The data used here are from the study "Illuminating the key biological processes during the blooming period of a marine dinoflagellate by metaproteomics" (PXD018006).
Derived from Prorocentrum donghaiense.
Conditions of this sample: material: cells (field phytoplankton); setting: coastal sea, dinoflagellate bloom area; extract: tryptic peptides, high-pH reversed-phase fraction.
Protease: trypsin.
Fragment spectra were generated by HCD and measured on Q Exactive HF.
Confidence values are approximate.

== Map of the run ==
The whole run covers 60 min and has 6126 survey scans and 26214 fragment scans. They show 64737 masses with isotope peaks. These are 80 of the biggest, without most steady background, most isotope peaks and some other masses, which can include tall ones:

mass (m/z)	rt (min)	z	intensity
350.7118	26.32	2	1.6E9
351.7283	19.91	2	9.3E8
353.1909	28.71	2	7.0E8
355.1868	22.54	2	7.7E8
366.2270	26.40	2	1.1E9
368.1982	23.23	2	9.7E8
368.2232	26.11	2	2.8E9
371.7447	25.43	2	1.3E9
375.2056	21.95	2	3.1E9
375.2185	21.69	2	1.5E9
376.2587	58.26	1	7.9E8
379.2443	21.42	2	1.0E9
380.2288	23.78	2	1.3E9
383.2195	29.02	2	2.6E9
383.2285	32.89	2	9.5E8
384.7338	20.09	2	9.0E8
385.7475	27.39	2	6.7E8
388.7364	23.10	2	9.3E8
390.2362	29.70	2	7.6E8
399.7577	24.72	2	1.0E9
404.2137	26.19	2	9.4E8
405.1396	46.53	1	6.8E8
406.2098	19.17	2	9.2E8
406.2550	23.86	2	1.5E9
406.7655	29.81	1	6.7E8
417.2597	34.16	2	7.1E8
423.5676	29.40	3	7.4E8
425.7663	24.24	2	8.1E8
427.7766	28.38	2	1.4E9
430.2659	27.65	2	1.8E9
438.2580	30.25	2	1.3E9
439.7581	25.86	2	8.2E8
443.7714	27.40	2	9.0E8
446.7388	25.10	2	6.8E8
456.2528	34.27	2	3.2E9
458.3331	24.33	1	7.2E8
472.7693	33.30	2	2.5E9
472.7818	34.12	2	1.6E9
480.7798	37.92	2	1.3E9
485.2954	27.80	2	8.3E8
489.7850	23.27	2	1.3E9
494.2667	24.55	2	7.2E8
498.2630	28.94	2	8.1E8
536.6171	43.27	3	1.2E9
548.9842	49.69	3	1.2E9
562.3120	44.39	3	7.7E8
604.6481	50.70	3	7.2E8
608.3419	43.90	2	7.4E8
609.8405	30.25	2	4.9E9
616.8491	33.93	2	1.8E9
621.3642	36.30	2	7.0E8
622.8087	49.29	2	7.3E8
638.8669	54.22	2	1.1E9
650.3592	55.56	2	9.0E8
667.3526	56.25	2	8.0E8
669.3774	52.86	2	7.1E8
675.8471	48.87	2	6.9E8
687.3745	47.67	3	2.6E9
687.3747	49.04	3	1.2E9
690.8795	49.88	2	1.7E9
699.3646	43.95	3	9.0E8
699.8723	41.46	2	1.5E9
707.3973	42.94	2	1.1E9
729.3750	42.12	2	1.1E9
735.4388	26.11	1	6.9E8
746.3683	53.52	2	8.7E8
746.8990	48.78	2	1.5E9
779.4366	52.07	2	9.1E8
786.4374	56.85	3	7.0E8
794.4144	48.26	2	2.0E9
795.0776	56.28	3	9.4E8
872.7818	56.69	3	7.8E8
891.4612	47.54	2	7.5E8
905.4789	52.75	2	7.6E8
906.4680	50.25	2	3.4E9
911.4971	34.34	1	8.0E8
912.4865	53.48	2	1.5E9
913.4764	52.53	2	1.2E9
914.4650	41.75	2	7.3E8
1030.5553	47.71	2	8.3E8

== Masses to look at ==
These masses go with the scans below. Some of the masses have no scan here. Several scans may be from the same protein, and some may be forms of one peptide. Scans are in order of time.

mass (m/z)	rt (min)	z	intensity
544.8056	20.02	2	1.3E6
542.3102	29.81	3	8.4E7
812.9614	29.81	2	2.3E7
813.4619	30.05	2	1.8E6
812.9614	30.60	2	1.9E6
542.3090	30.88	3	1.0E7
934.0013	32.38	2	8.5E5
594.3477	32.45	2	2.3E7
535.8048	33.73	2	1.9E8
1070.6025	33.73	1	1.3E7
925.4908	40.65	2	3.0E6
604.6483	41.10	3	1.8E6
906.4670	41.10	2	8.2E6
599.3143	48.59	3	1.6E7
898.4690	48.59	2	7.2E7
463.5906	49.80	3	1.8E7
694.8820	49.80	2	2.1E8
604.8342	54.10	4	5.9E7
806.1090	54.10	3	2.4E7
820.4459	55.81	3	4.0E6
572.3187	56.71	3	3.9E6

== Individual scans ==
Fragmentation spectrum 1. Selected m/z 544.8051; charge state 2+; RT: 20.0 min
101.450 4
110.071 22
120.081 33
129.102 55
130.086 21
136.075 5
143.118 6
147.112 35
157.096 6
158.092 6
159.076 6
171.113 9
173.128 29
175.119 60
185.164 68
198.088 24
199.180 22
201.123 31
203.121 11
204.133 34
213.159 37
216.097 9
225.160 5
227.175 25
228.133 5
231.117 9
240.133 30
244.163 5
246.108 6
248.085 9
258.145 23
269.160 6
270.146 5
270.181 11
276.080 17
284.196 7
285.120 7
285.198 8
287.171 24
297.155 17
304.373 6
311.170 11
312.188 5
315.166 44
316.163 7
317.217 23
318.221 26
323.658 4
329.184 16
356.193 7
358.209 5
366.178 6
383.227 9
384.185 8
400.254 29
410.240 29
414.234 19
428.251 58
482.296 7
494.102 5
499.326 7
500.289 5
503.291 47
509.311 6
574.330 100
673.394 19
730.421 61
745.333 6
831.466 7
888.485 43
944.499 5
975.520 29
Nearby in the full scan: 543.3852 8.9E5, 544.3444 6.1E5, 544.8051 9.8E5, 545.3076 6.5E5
Interpretation: LSGTGVAGATVR
Posterior probability: 99%
Close rivals: none
Peak identities:
- y1, 175.119
- y5, 503.291
- y6, 574.330
- y7, 673.394
- y8, 730.421
- y9, 831.466
- y10, 888.485
- y11, 975.520
- b2, 201.123
- b3, 258.145
- y1-NH3, 158.092
- y3-NH3, 358.209
- b3-H2O, 240.133
- a2, 173.128
- internal GTG-H2O, 198.088
- internal GTG, 216.097
- internal GVA, 228.133
- internal SGT, 246.108
- internal GTGV, 315.166
- internal TGVA, 329.184

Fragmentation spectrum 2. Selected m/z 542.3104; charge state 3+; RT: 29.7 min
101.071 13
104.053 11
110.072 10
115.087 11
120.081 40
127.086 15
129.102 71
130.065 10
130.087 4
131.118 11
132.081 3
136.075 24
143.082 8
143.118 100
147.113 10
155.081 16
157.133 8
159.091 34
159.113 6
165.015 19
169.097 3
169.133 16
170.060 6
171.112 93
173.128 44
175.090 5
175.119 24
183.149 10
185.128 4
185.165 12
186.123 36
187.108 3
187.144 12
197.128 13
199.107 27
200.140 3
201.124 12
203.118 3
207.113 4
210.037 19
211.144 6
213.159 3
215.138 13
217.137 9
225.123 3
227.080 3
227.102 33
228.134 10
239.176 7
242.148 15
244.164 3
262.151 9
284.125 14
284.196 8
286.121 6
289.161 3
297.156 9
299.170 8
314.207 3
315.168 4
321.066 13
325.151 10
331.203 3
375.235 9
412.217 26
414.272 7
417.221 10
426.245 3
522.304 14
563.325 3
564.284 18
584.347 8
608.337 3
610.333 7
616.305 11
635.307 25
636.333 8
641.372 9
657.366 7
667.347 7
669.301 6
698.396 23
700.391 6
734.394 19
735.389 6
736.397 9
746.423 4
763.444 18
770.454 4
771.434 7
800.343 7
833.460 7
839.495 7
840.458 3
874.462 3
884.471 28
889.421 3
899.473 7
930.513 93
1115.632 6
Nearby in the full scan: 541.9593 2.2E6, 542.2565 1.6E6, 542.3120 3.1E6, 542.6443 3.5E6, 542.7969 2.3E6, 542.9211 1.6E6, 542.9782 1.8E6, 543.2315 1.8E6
Interpretation: AVLPEGKPVVAFQNR
Posterior probability: 99%
Close rivals: none
Peak identities:
- y1, 175.119
- y2, 289.161
- y3, 417.221
- y4, 564.284
- y6, 734.394
- y7, 833.460
- y8, 930.513
- y10, 1115.632
- b2, 171.112
- b3, 284.196
- a2, 143.118
- internal PEG, 284.125
- internal EGK-H2O, 297.156
- internal EGK, 315.168
- internal PEGK, 412.217
- internal PEGKPV, 608.337
- Imm-Q, 101.071
- Imm-F, 120.081

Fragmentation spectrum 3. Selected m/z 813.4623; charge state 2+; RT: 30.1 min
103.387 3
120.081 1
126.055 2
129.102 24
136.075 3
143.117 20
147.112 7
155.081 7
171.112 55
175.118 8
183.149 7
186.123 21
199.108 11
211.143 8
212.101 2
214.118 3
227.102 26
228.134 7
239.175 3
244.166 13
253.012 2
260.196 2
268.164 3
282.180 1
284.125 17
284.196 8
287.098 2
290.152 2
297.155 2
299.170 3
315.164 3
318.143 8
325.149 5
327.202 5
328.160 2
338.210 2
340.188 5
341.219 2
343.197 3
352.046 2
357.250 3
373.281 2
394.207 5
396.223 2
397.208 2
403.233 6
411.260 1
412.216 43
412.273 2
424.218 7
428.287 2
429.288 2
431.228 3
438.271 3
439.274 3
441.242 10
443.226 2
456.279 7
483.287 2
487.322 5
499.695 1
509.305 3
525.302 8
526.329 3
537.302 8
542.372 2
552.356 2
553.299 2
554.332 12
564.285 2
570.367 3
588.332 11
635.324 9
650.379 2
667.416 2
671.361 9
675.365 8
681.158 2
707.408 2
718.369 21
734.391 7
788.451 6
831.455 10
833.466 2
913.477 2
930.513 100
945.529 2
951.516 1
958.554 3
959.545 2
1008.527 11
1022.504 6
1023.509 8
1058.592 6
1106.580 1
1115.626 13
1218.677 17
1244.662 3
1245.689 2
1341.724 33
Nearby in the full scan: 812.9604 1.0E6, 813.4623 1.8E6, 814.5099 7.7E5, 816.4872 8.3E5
Interpretation: AVLPEGKPVVAFQNR selected as M+1
Posterior probability: 99%
Close rivals: none
Peak identities:
- y1, 175.118
- y4, 564.285
- y5, 635.324
- y6, 734.391
- y7, 833.466
- y8, 930.513
- y10, 1115.626
- y11, 1244.662
- y12, 1341.724
- y12^2, 671.361
- b2, 171.112
- b3, 284.196
- y8-NH3, 913.477
- a2, 143.117
- internal PEG, 284.125
- internal EGK-H2O, 297.155
- internal EGK, 315.164
- internal LPE, 340.188
- internal LPEG, 397.208
- internal PEGK, 412.216
- Imm-F, 120.081

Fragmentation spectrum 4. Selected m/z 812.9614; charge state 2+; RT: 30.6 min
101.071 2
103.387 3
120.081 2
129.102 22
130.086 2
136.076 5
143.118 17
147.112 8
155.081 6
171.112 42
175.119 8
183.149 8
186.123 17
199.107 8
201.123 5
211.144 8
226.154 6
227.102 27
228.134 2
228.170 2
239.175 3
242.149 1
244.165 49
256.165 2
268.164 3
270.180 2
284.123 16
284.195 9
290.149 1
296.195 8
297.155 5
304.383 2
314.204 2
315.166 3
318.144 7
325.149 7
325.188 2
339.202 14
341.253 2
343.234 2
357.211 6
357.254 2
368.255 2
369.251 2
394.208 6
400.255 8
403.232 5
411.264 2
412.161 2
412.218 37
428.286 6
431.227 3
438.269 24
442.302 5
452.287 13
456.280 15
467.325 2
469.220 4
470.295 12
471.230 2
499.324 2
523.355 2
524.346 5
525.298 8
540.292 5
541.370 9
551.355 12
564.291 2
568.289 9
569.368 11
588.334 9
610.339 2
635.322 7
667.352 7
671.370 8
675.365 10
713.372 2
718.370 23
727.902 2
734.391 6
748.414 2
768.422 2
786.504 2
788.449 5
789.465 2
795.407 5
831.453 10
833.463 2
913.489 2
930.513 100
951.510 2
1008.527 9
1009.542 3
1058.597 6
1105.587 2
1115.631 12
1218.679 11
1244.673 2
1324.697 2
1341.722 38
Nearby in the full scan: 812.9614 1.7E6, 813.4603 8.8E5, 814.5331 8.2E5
The same neutral mass as scan 2, at another charge. The peaks in common include that scan's b2, b3, y1, y4, y6, y7, y8 and y10.
Interpretation: AVLPEGKPVVAFQNR
Posterior probability: 99%
Close rivals: none
Peak identities:
- y1, 175.119
- y4, 564.291
- y5, 635.322
- y6, 734.391
- y7, 833.463
- y8, 930.513
- y9, 1058.597
- y10, 1115.631
- y11, 1244.673
- y12, 1341.722
- y12^2, 671.370
- y13^2, 727.902
- b2, 171.112
- b3, 284.195
- y8-NH3, 913.489
- y12-NH3, 1324.697
- b7-H2O^2, 339.202
- a2, 143.118
- internal VVA, 270.180
- internal PEG, 284.123
- internal PVV, 296.195
- internal EGK-H2O, 297.155
- internal EGK, 315.166
- internal PEGK, 412.218
- Imm-Q, 101.071
- Imm-F, 120.081

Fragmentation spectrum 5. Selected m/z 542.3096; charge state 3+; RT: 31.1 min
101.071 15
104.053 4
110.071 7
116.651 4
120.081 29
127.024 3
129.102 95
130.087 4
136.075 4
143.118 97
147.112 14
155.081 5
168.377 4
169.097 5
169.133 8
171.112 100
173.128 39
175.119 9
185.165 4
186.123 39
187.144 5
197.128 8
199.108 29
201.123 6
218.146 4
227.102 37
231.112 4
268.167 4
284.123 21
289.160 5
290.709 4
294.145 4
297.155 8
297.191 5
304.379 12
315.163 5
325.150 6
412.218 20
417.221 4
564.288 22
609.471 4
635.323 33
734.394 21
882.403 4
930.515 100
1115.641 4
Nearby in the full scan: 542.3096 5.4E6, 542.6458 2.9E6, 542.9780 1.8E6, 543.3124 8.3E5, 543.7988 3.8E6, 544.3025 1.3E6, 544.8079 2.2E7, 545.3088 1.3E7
Same neutral mass as scan 4, at another charge and at about the same time. The peaks in common include that scan's b2, y1, y4, y5, y6, y8 and y10.
Interpretation: AVLPEGKPVVAFQNR
Posterior probability: 99%
Close rivals: none
Peak identities:
- y1, 175.119
- y2, 289.160
- y3, 417.221
- y4, 564.288
- y5, 635.323
- y6, 734.394
- y8, 930.515
- y10, 1115.641
- b2, 171.112
- a2, 143.118
- internal PV-CO, 169.133
- internal GK, 186.123
- internal PV, 197.128
- internal PE-CO, 199.108
- internal PE, 227.102
- internal PEG, 284.123
- internal EGK-H2O, 297.155
- internal EGK, 315.163
- internal PEGK, 412.218
- Imm-Q, 101.071
- Imm-F, 120.081

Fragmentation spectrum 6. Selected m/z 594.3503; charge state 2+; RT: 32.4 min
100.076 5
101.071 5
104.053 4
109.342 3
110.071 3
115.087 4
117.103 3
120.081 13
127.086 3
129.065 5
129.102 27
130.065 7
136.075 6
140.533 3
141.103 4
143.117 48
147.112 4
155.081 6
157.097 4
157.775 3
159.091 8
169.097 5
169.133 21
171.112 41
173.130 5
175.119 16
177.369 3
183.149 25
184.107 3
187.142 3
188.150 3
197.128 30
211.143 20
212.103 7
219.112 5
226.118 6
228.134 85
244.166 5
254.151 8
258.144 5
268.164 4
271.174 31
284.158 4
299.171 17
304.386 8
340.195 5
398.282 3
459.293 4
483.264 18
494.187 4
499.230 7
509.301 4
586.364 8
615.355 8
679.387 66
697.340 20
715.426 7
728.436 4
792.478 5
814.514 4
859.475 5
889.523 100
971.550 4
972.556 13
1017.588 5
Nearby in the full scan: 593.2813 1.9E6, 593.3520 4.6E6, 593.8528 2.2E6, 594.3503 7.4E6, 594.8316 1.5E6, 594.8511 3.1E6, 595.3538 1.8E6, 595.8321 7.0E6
Interpretation: GLGAPLPVGGPPR
Posterior probability: 85%
Close rivals: none
Peak identities:
- y1, 175.119
- y5, 483.264
- y7, 679.387
- y7^2, 340.195
- y8, 792.478
- y9, 889.523
- y11, 1017.588
- b2, 171.112
- b3, 228.134
- b4, 299.171
- b6, 509.301
- a2, 143.117
- a4, 271.174
- internal GA-CO, 101.071
- internal GP-CO, 127.086
- internal GA, 129.065
- internal VG-CO, 129.102
- internal AP-CO, 141.103
- internal GP, 155.081
- internal VG, 157.097
- internal AP, 169.097
- internal PV-CO, 169.133
- internal PL-CO, 183.149
- internal PV, 197.128
- internal PL, 211.143
- internal GGP, 212.103
- internal GAP, 226.118
- internal PVG, 254.151

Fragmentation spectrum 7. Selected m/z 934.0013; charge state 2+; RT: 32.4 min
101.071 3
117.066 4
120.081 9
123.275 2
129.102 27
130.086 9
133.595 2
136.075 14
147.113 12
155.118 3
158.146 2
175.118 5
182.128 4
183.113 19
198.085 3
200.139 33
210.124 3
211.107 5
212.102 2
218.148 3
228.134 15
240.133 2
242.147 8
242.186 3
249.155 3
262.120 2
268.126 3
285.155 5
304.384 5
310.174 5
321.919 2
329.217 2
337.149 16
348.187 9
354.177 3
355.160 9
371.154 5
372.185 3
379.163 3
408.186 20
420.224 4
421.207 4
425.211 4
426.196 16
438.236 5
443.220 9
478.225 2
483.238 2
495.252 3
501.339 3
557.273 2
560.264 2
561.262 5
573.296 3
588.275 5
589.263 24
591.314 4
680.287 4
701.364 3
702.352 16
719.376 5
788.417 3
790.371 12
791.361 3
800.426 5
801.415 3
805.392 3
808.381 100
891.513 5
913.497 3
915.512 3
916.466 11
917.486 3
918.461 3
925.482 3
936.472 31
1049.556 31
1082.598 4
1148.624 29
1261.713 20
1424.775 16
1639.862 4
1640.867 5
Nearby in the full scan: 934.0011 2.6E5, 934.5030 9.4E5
Interpretation: QVGSAYLVLKPGTDQYK
Posterior probability: 99%
Close rivals: none
Peak identities:
- y1, 147.113
- y2, 310.174
- y3, 438.236
- y7, 808.381
- y8, 936.472
- y9, 1049.556
- y10, 1148.624
- y11, 1261.713
- y12, 1424.775
- y15, 1639.862
- b2, 228.134
- b3, 285.155
- b4, 372.185
- b5, 443.220
- b7, 719.376
- y1-H2O, 129.102
- y1-NH3, 130.086
- y3-H2O, 420.224
- y3-NH3, 421.207
- y7-H2O, 790.371
- y7-NH3, 791.361
- y8-H2O, 918.461
- b2-H2O, 210.124
- b2-NH3, 211.107
- b3-NH3, 268.126
- b4-H2O, 354.177
- b4-NH3, 355.160
- b5-H2O, 425.211
- b5-NH3, 426.196
- b6-H2O, 588.275
- b6-NH3, 589.263
- b7-H2O, 701.364
- b7-NH3, 702.352
- b8-H2O, 800.426
- b8-NH3, 801.415
- b9-H2O, 913.497
- a1, 101.071
- a2, 200.139
- parent-NH3^2, 925.482
- internal LK, 242.186
- internal PGTD, 371.154
- Imm-Y, 136.075
- y15 iso1, 1640.867

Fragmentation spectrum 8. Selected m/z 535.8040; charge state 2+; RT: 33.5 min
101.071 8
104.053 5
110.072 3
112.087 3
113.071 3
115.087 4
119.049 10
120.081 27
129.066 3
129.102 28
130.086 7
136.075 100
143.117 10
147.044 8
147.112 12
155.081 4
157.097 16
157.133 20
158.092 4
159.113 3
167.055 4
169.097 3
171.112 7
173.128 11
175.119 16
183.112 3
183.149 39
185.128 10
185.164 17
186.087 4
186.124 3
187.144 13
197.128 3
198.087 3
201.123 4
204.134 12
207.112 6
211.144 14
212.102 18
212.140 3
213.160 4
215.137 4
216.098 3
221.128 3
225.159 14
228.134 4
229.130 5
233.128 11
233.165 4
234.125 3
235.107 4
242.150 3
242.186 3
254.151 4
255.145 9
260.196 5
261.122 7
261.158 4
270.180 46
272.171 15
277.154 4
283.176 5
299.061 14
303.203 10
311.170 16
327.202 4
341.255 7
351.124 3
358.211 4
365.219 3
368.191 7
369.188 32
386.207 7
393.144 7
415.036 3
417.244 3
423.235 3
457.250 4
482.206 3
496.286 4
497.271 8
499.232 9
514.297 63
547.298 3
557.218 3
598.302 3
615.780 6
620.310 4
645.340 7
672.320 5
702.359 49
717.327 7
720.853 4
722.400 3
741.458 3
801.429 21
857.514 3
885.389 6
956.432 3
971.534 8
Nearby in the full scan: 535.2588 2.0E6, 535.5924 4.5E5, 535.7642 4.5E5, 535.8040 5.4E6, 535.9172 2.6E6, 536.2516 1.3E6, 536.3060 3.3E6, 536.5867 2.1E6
Interpretation: VGLVGMPNVGK
Posterior probability: 99%
Close rivals: none
Peak identities:
- y1, 147.112
- y2, 204.134
- y3, 303.203
- y4, 417.244
- y5, 514.297
- y6, 645.340
- y7, 702.359
- y8, 801.429
- y10, 971.534
- b2, 157.097
- b3, 270.180
- y1-NH3, 130.086
- y2-H2O, 186.124
- y5-NH3, 497.271
- a2, 129.102
- a3, 242.186
- internal PNV, 311.170
- internal GLVG, 327.202
- internal PNVG, 368.191
- Imm-M, 104.053

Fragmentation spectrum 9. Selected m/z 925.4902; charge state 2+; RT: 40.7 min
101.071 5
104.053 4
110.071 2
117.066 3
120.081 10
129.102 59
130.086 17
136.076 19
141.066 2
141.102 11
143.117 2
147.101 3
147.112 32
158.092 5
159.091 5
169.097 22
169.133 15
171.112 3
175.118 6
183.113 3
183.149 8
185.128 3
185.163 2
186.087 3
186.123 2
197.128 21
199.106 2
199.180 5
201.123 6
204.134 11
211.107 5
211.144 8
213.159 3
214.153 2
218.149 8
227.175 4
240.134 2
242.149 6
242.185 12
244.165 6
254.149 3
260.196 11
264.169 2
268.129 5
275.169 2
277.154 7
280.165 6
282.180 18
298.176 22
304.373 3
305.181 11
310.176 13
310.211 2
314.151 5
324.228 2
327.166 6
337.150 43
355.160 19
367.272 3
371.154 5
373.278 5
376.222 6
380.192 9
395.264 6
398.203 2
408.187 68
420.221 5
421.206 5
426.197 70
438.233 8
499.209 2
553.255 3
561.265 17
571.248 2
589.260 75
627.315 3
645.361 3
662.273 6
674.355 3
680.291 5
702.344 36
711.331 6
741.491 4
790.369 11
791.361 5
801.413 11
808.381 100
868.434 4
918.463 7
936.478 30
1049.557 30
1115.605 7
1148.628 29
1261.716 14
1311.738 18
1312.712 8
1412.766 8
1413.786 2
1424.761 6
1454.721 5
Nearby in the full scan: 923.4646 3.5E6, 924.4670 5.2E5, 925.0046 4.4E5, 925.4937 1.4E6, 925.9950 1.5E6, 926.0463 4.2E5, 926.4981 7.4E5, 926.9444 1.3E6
Against scan 7, this peptide measures about 17.02 Da lighter. The peaks in common include scan 7's y1, y2, y3, y7, y8, y9, y10 and y11. Moved by the same mass: that scan's b2 to 211.107, b3 to 268.129, b4 to 355.160, b5 to 426.197, b7 to 702.344.
Interpretation: (pyro)-QVGSAYLVLKPGTDQYK
Posterior probability: 99%
Close rivals: none
Peak identities:
- y1, 147.112
- y2, 310.176
- y3, 438.233
- y4, 553.255
- y6, 711.331
- y7, 808.381
- y8, 936.478
- y9, 1049.557
- y10, 1148.628
- y11, 1261.716
- b2, 211.107
- b3, 268.129
- b4, 355.160
- b5, 426.197
- b6, 589.260
- b7, 702.344
- b8, 801.413
- y1-H2O, 129.102
- y1-NH3, 130.086
- y3-H2O, 420.221
- y3-NH3, 421.206
- y7-H2O, 790.369
- y7-NH3, 791.361
- y8-H2O, 918.463
- b4-H2O, 337.150
- b5-H2O, 408.187
- b6-H2O, 571.248
- a2, 183.113
- a3, 240.134
- a4, 327.166
- a5, 398.203
- a6, 561.265
- internal LV-CO, 185.163
- internal LV, 213.159
- internal LK, 242.185
- internal YL, 277.154
- internal PGTD, 371.154
- internal YLV, 376.222
- internal PGTDQ, 499.209
- internal PGTDQY, 662.273
- Imm-Q, 101.071
- Imm-Y, 136.076

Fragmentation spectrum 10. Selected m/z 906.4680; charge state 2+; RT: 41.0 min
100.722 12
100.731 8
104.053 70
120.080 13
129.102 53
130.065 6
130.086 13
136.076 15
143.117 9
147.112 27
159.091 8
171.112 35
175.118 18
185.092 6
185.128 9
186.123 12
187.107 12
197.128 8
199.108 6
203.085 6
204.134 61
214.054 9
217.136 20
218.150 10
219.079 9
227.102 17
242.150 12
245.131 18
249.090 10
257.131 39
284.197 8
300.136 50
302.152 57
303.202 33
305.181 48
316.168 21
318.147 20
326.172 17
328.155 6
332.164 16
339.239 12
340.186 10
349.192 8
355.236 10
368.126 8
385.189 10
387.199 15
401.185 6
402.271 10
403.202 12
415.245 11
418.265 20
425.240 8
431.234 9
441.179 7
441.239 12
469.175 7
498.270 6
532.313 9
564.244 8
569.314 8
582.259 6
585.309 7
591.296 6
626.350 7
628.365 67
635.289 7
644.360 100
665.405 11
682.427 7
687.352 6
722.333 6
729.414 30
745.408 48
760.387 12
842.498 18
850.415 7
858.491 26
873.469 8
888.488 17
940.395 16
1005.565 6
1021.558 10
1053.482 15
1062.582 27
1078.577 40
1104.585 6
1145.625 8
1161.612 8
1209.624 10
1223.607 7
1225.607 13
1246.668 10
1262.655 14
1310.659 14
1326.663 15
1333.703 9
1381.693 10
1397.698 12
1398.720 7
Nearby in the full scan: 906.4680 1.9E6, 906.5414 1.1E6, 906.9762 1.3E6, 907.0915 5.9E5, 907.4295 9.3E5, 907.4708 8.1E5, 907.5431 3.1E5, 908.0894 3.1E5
Interpretation: VSMLATMGYITPEITGK
Posterior probability: 90%
Close rivals: none
Peak identities:
- y1, 147.112
- y2, 204.134
- y3, 305.181
- y4, 418.265
- y6, 644.360
- y7, 745.408
- y8, 858.491
- y9, 1021.558
- y10, 1078.577
- y11, 1209.624
- y12, 1310.659
- y13, 1381.693
- b2, 187.107
- b3, 318.147
- b4, 431.234
- y1-H2O, 129.102
- y1-NH3, 130.086
- y2-H2O, 186.123
- y6-H2O, 626.350
- b3-H2O, 300.136
- b6-H2O, 585.309
- internal MLA, 316.168
- internal SML, 332.164
- internal PEI, 340.186
- internal SMLA, 403.202
- Imm-M, 104.053
- Imm-Y, 136.076

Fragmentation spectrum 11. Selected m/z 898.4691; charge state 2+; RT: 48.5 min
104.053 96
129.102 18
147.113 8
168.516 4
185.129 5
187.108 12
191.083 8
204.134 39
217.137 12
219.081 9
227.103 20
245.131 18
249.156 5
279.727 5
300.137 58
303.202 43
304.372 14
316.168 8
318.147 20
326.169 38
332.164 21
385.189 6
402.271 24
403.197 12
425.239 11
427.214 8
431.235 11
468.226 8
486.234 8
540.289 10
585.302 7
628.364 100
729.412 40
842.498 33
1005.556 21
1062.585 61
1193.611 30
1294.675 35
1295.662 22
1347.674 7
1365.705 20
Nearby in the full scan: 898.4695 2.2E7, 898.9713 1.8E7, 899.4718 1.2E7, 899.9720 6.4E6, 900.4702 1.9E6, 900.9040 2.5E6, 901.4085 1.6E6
Interpretation: VSMLATMGYITPEVVGK
Posterior probability: 99%
Close rivals: none
Peak identities:
- y1, 147.113
- y2, 204.134
- y3, 303.202
- y4, 402.271
- y6, 628.364
- y7, 729.412
- y8, 842.498
- y9, 1005.556
- y10, 1062.585
- y11, 1193.611
- y12, 1294.675
- y13, 1365.705
- b2, 187.108
- b3, 318.147
- b4, 431.235
- y1-H2O, 129.102
- b3-H2O, 300.137
- b6-H2O, 585.302
- internal LA, 185.129
- internal SM-CO, 191.083
- internal ML-CO, 217.137
- internal SM, 219.081
- internal PE, 227.103
- internal ML, 245.131
- internal MLA, 316.168
- internal PEV, 326.169
- internal SML, 332.164
- internal SMLA, 403.197
- internal PEVV, 425.239
- Imm-M, 104.053

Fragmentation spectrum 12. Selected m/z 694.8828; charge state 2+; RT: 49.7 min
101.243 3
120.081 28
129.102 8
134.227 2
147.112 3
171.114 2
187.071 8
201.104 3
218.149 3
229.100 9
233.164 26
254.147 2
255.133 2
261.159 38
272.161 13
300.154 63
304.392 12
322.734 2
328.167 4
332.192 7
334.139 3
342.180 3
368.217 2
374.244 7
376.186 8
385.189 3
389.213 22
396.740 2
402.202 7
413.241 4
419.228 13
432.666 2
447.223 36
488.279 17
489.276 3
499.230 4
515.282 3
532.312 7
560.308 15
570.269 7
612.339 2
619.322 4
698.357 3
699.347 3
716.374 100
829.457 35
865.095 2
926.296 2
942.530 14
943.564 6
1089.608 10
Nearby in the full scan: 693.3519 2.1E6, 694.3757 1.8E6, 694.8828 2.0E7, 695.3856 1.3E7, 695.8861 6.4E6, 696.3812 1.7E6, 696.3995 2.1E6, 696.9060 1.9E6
Interpretation: unknown

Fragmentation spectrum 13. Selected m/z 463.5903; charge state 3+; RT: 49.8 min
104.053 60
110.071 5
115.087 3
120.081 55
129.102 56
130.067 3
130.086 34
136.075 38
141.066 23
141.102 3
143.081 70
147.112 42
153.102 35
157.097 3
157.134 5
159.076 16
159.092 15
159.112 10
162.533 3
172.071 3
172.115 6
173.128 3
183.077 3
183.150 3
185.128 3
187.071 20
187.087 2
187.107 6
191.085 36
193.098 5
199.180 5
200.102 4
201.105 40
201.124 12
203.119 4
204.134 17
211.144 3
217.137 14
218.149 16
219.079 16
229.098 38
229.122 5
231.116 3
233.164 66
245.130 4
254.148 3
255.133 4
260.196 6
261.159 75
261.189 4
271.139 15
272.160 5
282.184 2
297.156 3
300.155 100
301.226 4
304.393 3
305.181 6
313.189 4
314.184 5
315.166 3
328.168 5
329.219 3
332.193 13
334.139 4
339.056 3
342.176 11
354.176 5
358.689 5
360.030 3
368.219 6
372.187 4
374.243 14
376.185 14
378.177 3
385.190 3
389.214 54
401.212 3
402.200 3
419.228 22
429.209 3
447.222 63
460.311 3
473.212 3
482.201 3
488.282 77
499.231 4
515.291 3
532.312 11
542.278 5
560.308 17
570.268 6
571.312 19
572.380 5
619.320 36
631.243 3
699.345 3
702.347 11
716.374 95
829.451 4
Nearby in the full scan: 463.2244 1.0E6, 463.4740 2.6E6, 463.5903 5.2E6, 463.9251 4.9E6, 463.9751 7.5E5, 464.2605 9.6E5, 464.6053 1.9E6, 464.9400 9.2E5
Interpretation: unknown

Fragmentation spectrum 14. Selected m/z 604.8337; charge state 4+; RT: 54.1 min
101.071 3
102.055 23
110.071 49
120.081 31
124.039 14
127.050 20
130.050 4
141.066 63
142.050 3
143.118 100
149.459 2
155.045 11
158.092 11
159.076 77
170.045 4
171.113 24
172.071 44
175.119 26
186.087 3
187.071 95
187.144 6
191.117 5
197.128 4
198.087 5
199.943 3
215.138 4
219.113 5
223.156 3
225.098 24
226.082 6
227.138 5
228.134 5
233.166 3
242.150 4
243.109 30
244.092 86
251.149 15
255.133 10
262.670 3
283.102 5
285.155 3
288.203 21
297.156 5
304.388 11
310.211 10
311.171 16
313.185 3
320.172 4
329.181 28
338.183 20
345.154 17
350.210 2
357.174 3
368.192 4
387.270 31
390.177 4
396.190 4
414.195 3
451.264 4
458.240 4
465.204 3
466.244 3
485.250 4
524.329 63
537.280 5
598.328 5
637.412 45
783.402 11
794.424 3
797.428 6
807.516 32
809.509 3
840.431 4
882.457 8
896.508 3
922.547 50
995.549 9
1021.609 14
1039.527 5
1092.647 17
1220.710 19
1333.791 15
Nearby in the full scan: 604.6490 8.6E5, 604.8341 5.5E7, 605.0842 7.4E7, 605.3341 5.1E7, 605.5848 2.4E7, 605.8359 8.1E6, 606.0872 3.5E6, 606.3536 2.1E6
Interpretation: GEGLGNAFLSHIQAVDGIIHVLR
Posterior probability: 99%
Close rivals: none
Peak identities:
- y1, 175.119
- y2, 288.203
- y3, 387.270
- y4, 524.329
- y4^2, 262.670
- y5, 637.412
- y7, 807.516
- y8, 922.547
- y9, 1021.609
- y10, 1092.647
- y11, 1220.710
- y12, 1333.791
- b2, 187.071
- b3, 244.092
- b4, 357.174
- b5, 414.195
- y1-NH3, 158.092
- b3-H2O, 226.082
- b5-H2O, 396.190
- a2, 159.076
- a4, 329.181
- internal GL-CO, 143.118
- internal GL, 171.113
- internal GN, 172.071
- internal NA, 186.087
- internal AF-CO, 191.117
- internal AF, 219.113
- internal HI-CO, 223.156
- internal SH, 225.098
- internal GLG, 228.134
- internal IQ, 242.150
- internal GNA, 243.109
- internal HI, 251.149
- internal LGN, 285.155
- internal IQA, 313.185
- internal LSH-H2O, 320.172
- internal LSH, 338.183
- internal GNAF, 390.177
- internal LSHI, 451.264
- internal FLSH, 485.250
- Imm-Q, 101.071
- Imm-E, 102.055
- Imm-H, 110.071
- Imm-F, 120.081

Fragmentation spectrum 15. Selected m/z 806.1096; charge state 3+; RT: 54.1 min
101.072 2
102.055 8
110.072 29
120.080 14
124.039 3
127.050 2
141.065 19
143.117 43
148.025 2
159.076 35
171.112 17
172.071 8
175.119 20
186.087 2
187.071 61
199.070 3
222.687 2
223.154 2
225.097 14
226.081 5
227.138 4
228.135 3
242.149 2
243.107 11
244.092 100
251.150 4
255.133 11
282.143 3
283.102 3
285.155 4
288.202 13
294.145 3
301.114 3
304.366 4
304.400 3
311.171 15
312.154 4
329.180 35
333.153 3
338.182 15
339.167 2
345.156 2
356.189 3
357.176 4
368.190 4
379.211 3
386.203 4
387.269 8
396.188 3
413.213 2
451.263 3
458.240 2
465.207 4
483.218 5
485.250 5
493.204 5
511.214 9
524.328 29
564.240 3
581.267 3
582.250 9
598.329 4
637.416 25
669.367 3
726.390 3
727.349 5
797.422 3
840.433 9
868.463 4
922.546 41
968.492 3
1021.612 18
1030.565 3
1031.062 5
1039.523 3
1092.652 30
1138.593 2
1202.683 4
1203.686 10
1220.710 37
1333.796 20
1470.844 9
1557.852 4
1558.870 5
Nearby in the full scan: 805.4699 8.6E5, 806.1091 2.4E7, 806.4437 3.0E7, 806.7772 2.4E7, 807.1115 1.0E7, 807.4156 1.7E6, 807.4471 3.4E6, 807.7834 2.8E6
Same neutral mass as scan 14, in a different charge state and at about the same time. The peaks in common include that scan's y3, y4, y5, y8, y9, y10, y11 and y12.
Interpretation: GEGLGNAFLSHIQAVDGIIHVLR
Posterior probability: 99%
Close rivals: none
Peak identities:
- y1, 175.119
- y2, 288.202
- y3, 387.269
- y4, 524.328
- y5, 637.416
- y8, 922.546
- y9, 1021.612
- y10, 1092.652
- y11, 1220.710
- y12, 1333.796
- y13, 1470.844
- y19^2, 1030.565
- b2, 187.071
- b3, 244.092
- b4, 357.176
- y11-NH3, 1203.686
- b3-H2O, 226.081
- b4-H2O, 339.167
- b5-H2O, 396.188
- b6-NH3, 511.214
- b7-H2O, 581.267
- b7-NH3, 582.250
- a2, 159.076
- a4, 329.180
- internal GL-CO, 143.117
- internal GL, 171.112
- internal GN, 172.071
- internal NA, 186.087
- internal HI-CO, 223.154
- internal SH, 225.097
- internal GLG, 228.135
- internal IQ, 242.149
- internal GNA, 243.107
- internal HI, 251.150
- internal LGN, 285.155
- internal NAF, 333.153
- internal LSH, 338.182
- internal LGNA, 356.189
- internal LSHI, 451.263
- internal FLSH, 485.250
- Imm-Q, 101.072
- Imm-E, 102.055
- Imm-H, 110.072
- Imm-F, 120.080
- y19^2 iso1, 1031.062

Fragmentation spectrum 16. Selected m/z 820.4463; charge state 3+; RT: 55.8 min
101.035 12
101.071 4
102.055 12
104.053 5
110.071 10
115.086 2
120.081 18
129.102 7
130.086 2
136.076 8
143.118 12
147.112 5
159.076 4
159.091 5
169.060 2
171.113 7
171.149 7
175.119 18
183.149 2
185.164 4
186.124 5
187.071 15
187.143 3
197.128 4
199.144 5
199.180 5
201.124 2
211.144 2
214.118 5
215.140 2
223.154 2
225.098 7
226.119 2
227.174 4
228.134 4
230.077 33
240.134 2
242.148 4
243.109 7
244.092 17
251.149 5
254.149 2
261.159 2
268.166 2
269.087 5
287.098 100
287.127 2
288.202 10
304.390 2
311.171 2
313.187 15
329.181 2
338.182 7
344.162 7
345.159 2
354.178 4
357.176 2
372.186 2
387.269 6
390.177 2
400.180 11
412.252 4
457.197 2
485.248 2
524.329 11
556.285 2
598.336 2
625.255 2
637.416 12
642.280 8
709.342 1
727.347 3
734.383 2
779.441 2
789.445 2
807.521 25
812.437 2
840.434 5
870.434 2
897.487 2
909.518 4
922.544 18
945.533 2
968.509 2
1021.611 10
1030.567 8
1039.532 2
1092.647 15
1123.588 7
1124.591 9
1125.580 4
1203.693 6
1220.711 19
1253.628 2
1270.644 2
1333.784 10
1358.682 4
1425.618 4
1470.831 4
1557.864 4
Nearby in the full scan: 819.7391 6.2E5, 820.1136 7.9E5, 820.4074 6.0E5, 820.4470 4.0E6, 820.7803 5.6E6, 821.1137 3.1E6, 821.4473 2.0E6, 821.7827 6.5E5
Compared with scan 15, the neutral mass is about 43.01 Da heavier. Shared peaks include scan 15's y5, y8, y9, y10, y11, y12, y13 and y19^2. Moved by the same mass: scan 15's b2 to 230.077, b3 to 287.098, b4 to 400.180.
Interpretation: (carb)-GEGLGNAFLSHIQAVDGIIHVLR
Posterior probability: 85%
Close rivals: none
Peak identities:
- y1, 175.119
- y2, 288.202
- y3, 387.269
- y4, 524.329
- y5, 637.416
- y7, 807.521
- y8, 922.544
- y9, 1021.611
- y10, 1092.647
- y11, 1220.711
- y12, 1333.784
- y13, 1470.831
- y14, 1557.864
- y14^2, 779.441
- y16^2, 909.518
- y19^2, 1030.567
- b1, 101.035
- b2, 230.077
- b3, 287.098
- b4, 400.180
- b5, 457.197
- b7, 642.280
- b19^2, 968.509
- y11-NH3, 1203.693
- b3-H2O, 269.087
- b7-NH3, 625.255
- a4, 372.186
- internal GL-CO, 143.118
- internal EG-CO, 159.076
- internal EG-H2O, 169.060
- internal GL, 171.113
- internal EG, 187.071
- internal II-CO, 199.180
- internal LS, 201.124
- internal HI-CO, 223.154
- internal SH, 225.098
- internal II, 227.174
- internal GLG, 228.134
- internal IQ, 242.148
- internal GNA, 243.109
- internal HI, 251.149
- internal FL, 261.159
- internal IQA, 313.187
- internal LSH, 338.182
- internal EGLG, 357.176
- internal GNAF, 390.177
- internal IQAV, 412.252
- internal FLSH, 485.248
- Imm-Q, 101.071
- Imm-E, 102.055
- Imm-H, 110.071
- Imm-F, 120.081

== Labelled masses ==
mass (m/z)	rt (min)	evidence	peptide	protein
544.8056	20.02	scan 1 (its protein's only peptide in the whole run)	LSGTGVAGATVR	Alpha-D-phosphohexomutase alpha/beta/alpha domain-containing protein (A0ABN9RWE1) (rests on one peptide)
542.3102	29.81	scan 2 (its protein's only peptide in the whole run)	AVLPEGKPVVAFQNR	sulfate adenylyltransferase (A0ABN9UVL7) (rests on one peptide)
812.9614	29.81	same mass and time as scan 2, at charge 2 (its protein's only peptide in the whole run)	AVLPEGKPVVAFQNR	sulfate adenylyltransferase (A0ABN9UVL7) (rests on one peptide)
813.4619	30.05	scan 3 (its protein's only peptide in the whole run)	AVLPEGKPVVAFQNR selected as M+1	sulfate adenylyltransferase (A0ABN9UVL7) (rests on one peptide)
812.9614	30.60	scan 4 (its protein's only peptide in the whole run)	AVLPEGKPVVAFQNR	sulfate adenylyltransferase (A0ABN9UVL7) (rests on one peptide)
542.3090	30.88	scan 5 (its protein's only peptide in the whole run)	AVLPEGKPVVAFQNR	sulfate adenylyltransferase (A0ABN9UVL7) (rests on one peptide)
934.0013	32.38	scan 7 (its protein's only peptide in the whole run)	QVGSAYLVLKPGTDQYK	Uncharacterized protein (A0ABN9VKI8) (rests on one peptide)
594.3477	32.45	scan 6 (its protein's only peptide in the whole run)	GLGAPLPVGGPPR	RRM domain-containing protein (A0ABN9U1G9) (rests on one peptide)
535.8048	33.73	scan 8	VGLVGMPNVGK	Obg-like ATPase 1 (A0ABN9UZ77)
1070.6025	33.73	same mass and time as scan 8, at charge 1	VGLVGMPNVGK	Obg-like ATPase 1 (A0ABN9UZ77)
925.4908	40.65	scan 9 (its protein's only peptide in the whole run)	(pyro)-QVGSAYLVLKPGTDQYK	Uncharacterized protein (A0ABN9VKI8) (rests on one peptide)
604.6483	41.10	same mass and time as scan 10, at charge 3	VSMLATMGYITPEITGK	Uncharacterized protein (A0ABN9QZ43)
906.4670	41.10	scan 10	VSMLATMGYITPEITGK	Uncharacterized protein (A0ABN9QZ43)
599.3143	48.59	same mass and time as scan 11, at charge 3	VSMLATMGYITPEVVGK	Uncharacterized protein (A0ABN9RH50)
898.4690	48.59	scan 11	VSMLATMGYITPEVVGK	Uncharacterized protein (A0ABN9RH50)
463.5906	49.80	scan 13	not assigned	-
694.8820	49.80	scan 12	not assigned	-
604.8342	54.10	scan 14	GEGLGNAFLSHIQAVDGIIHVLR	Obg-like ATPase 1 (A0ABN9UZ77)
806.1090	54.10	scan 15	GEGLGNAFLSHIQAVDGIIHVLR	Obg-like ATPase 1 (A0ABN9UZ77)
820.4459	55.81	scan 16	(carb)-GEGLGNAFLSHIQAVDGIIHVLR	Obg-like ATPase 1 (A0ABN9UZ77)
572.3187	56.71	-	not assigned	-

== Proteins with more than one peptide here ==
- Scans 8, 14, 15 and 16: 2 peptides of Obg-like ATPase 1 (PCOR1329_LOCUS53006, A0ABN9UZ77, Prorocentrum cordatum). These scans cover residues 86-96 and 165-187 of its 458 residues.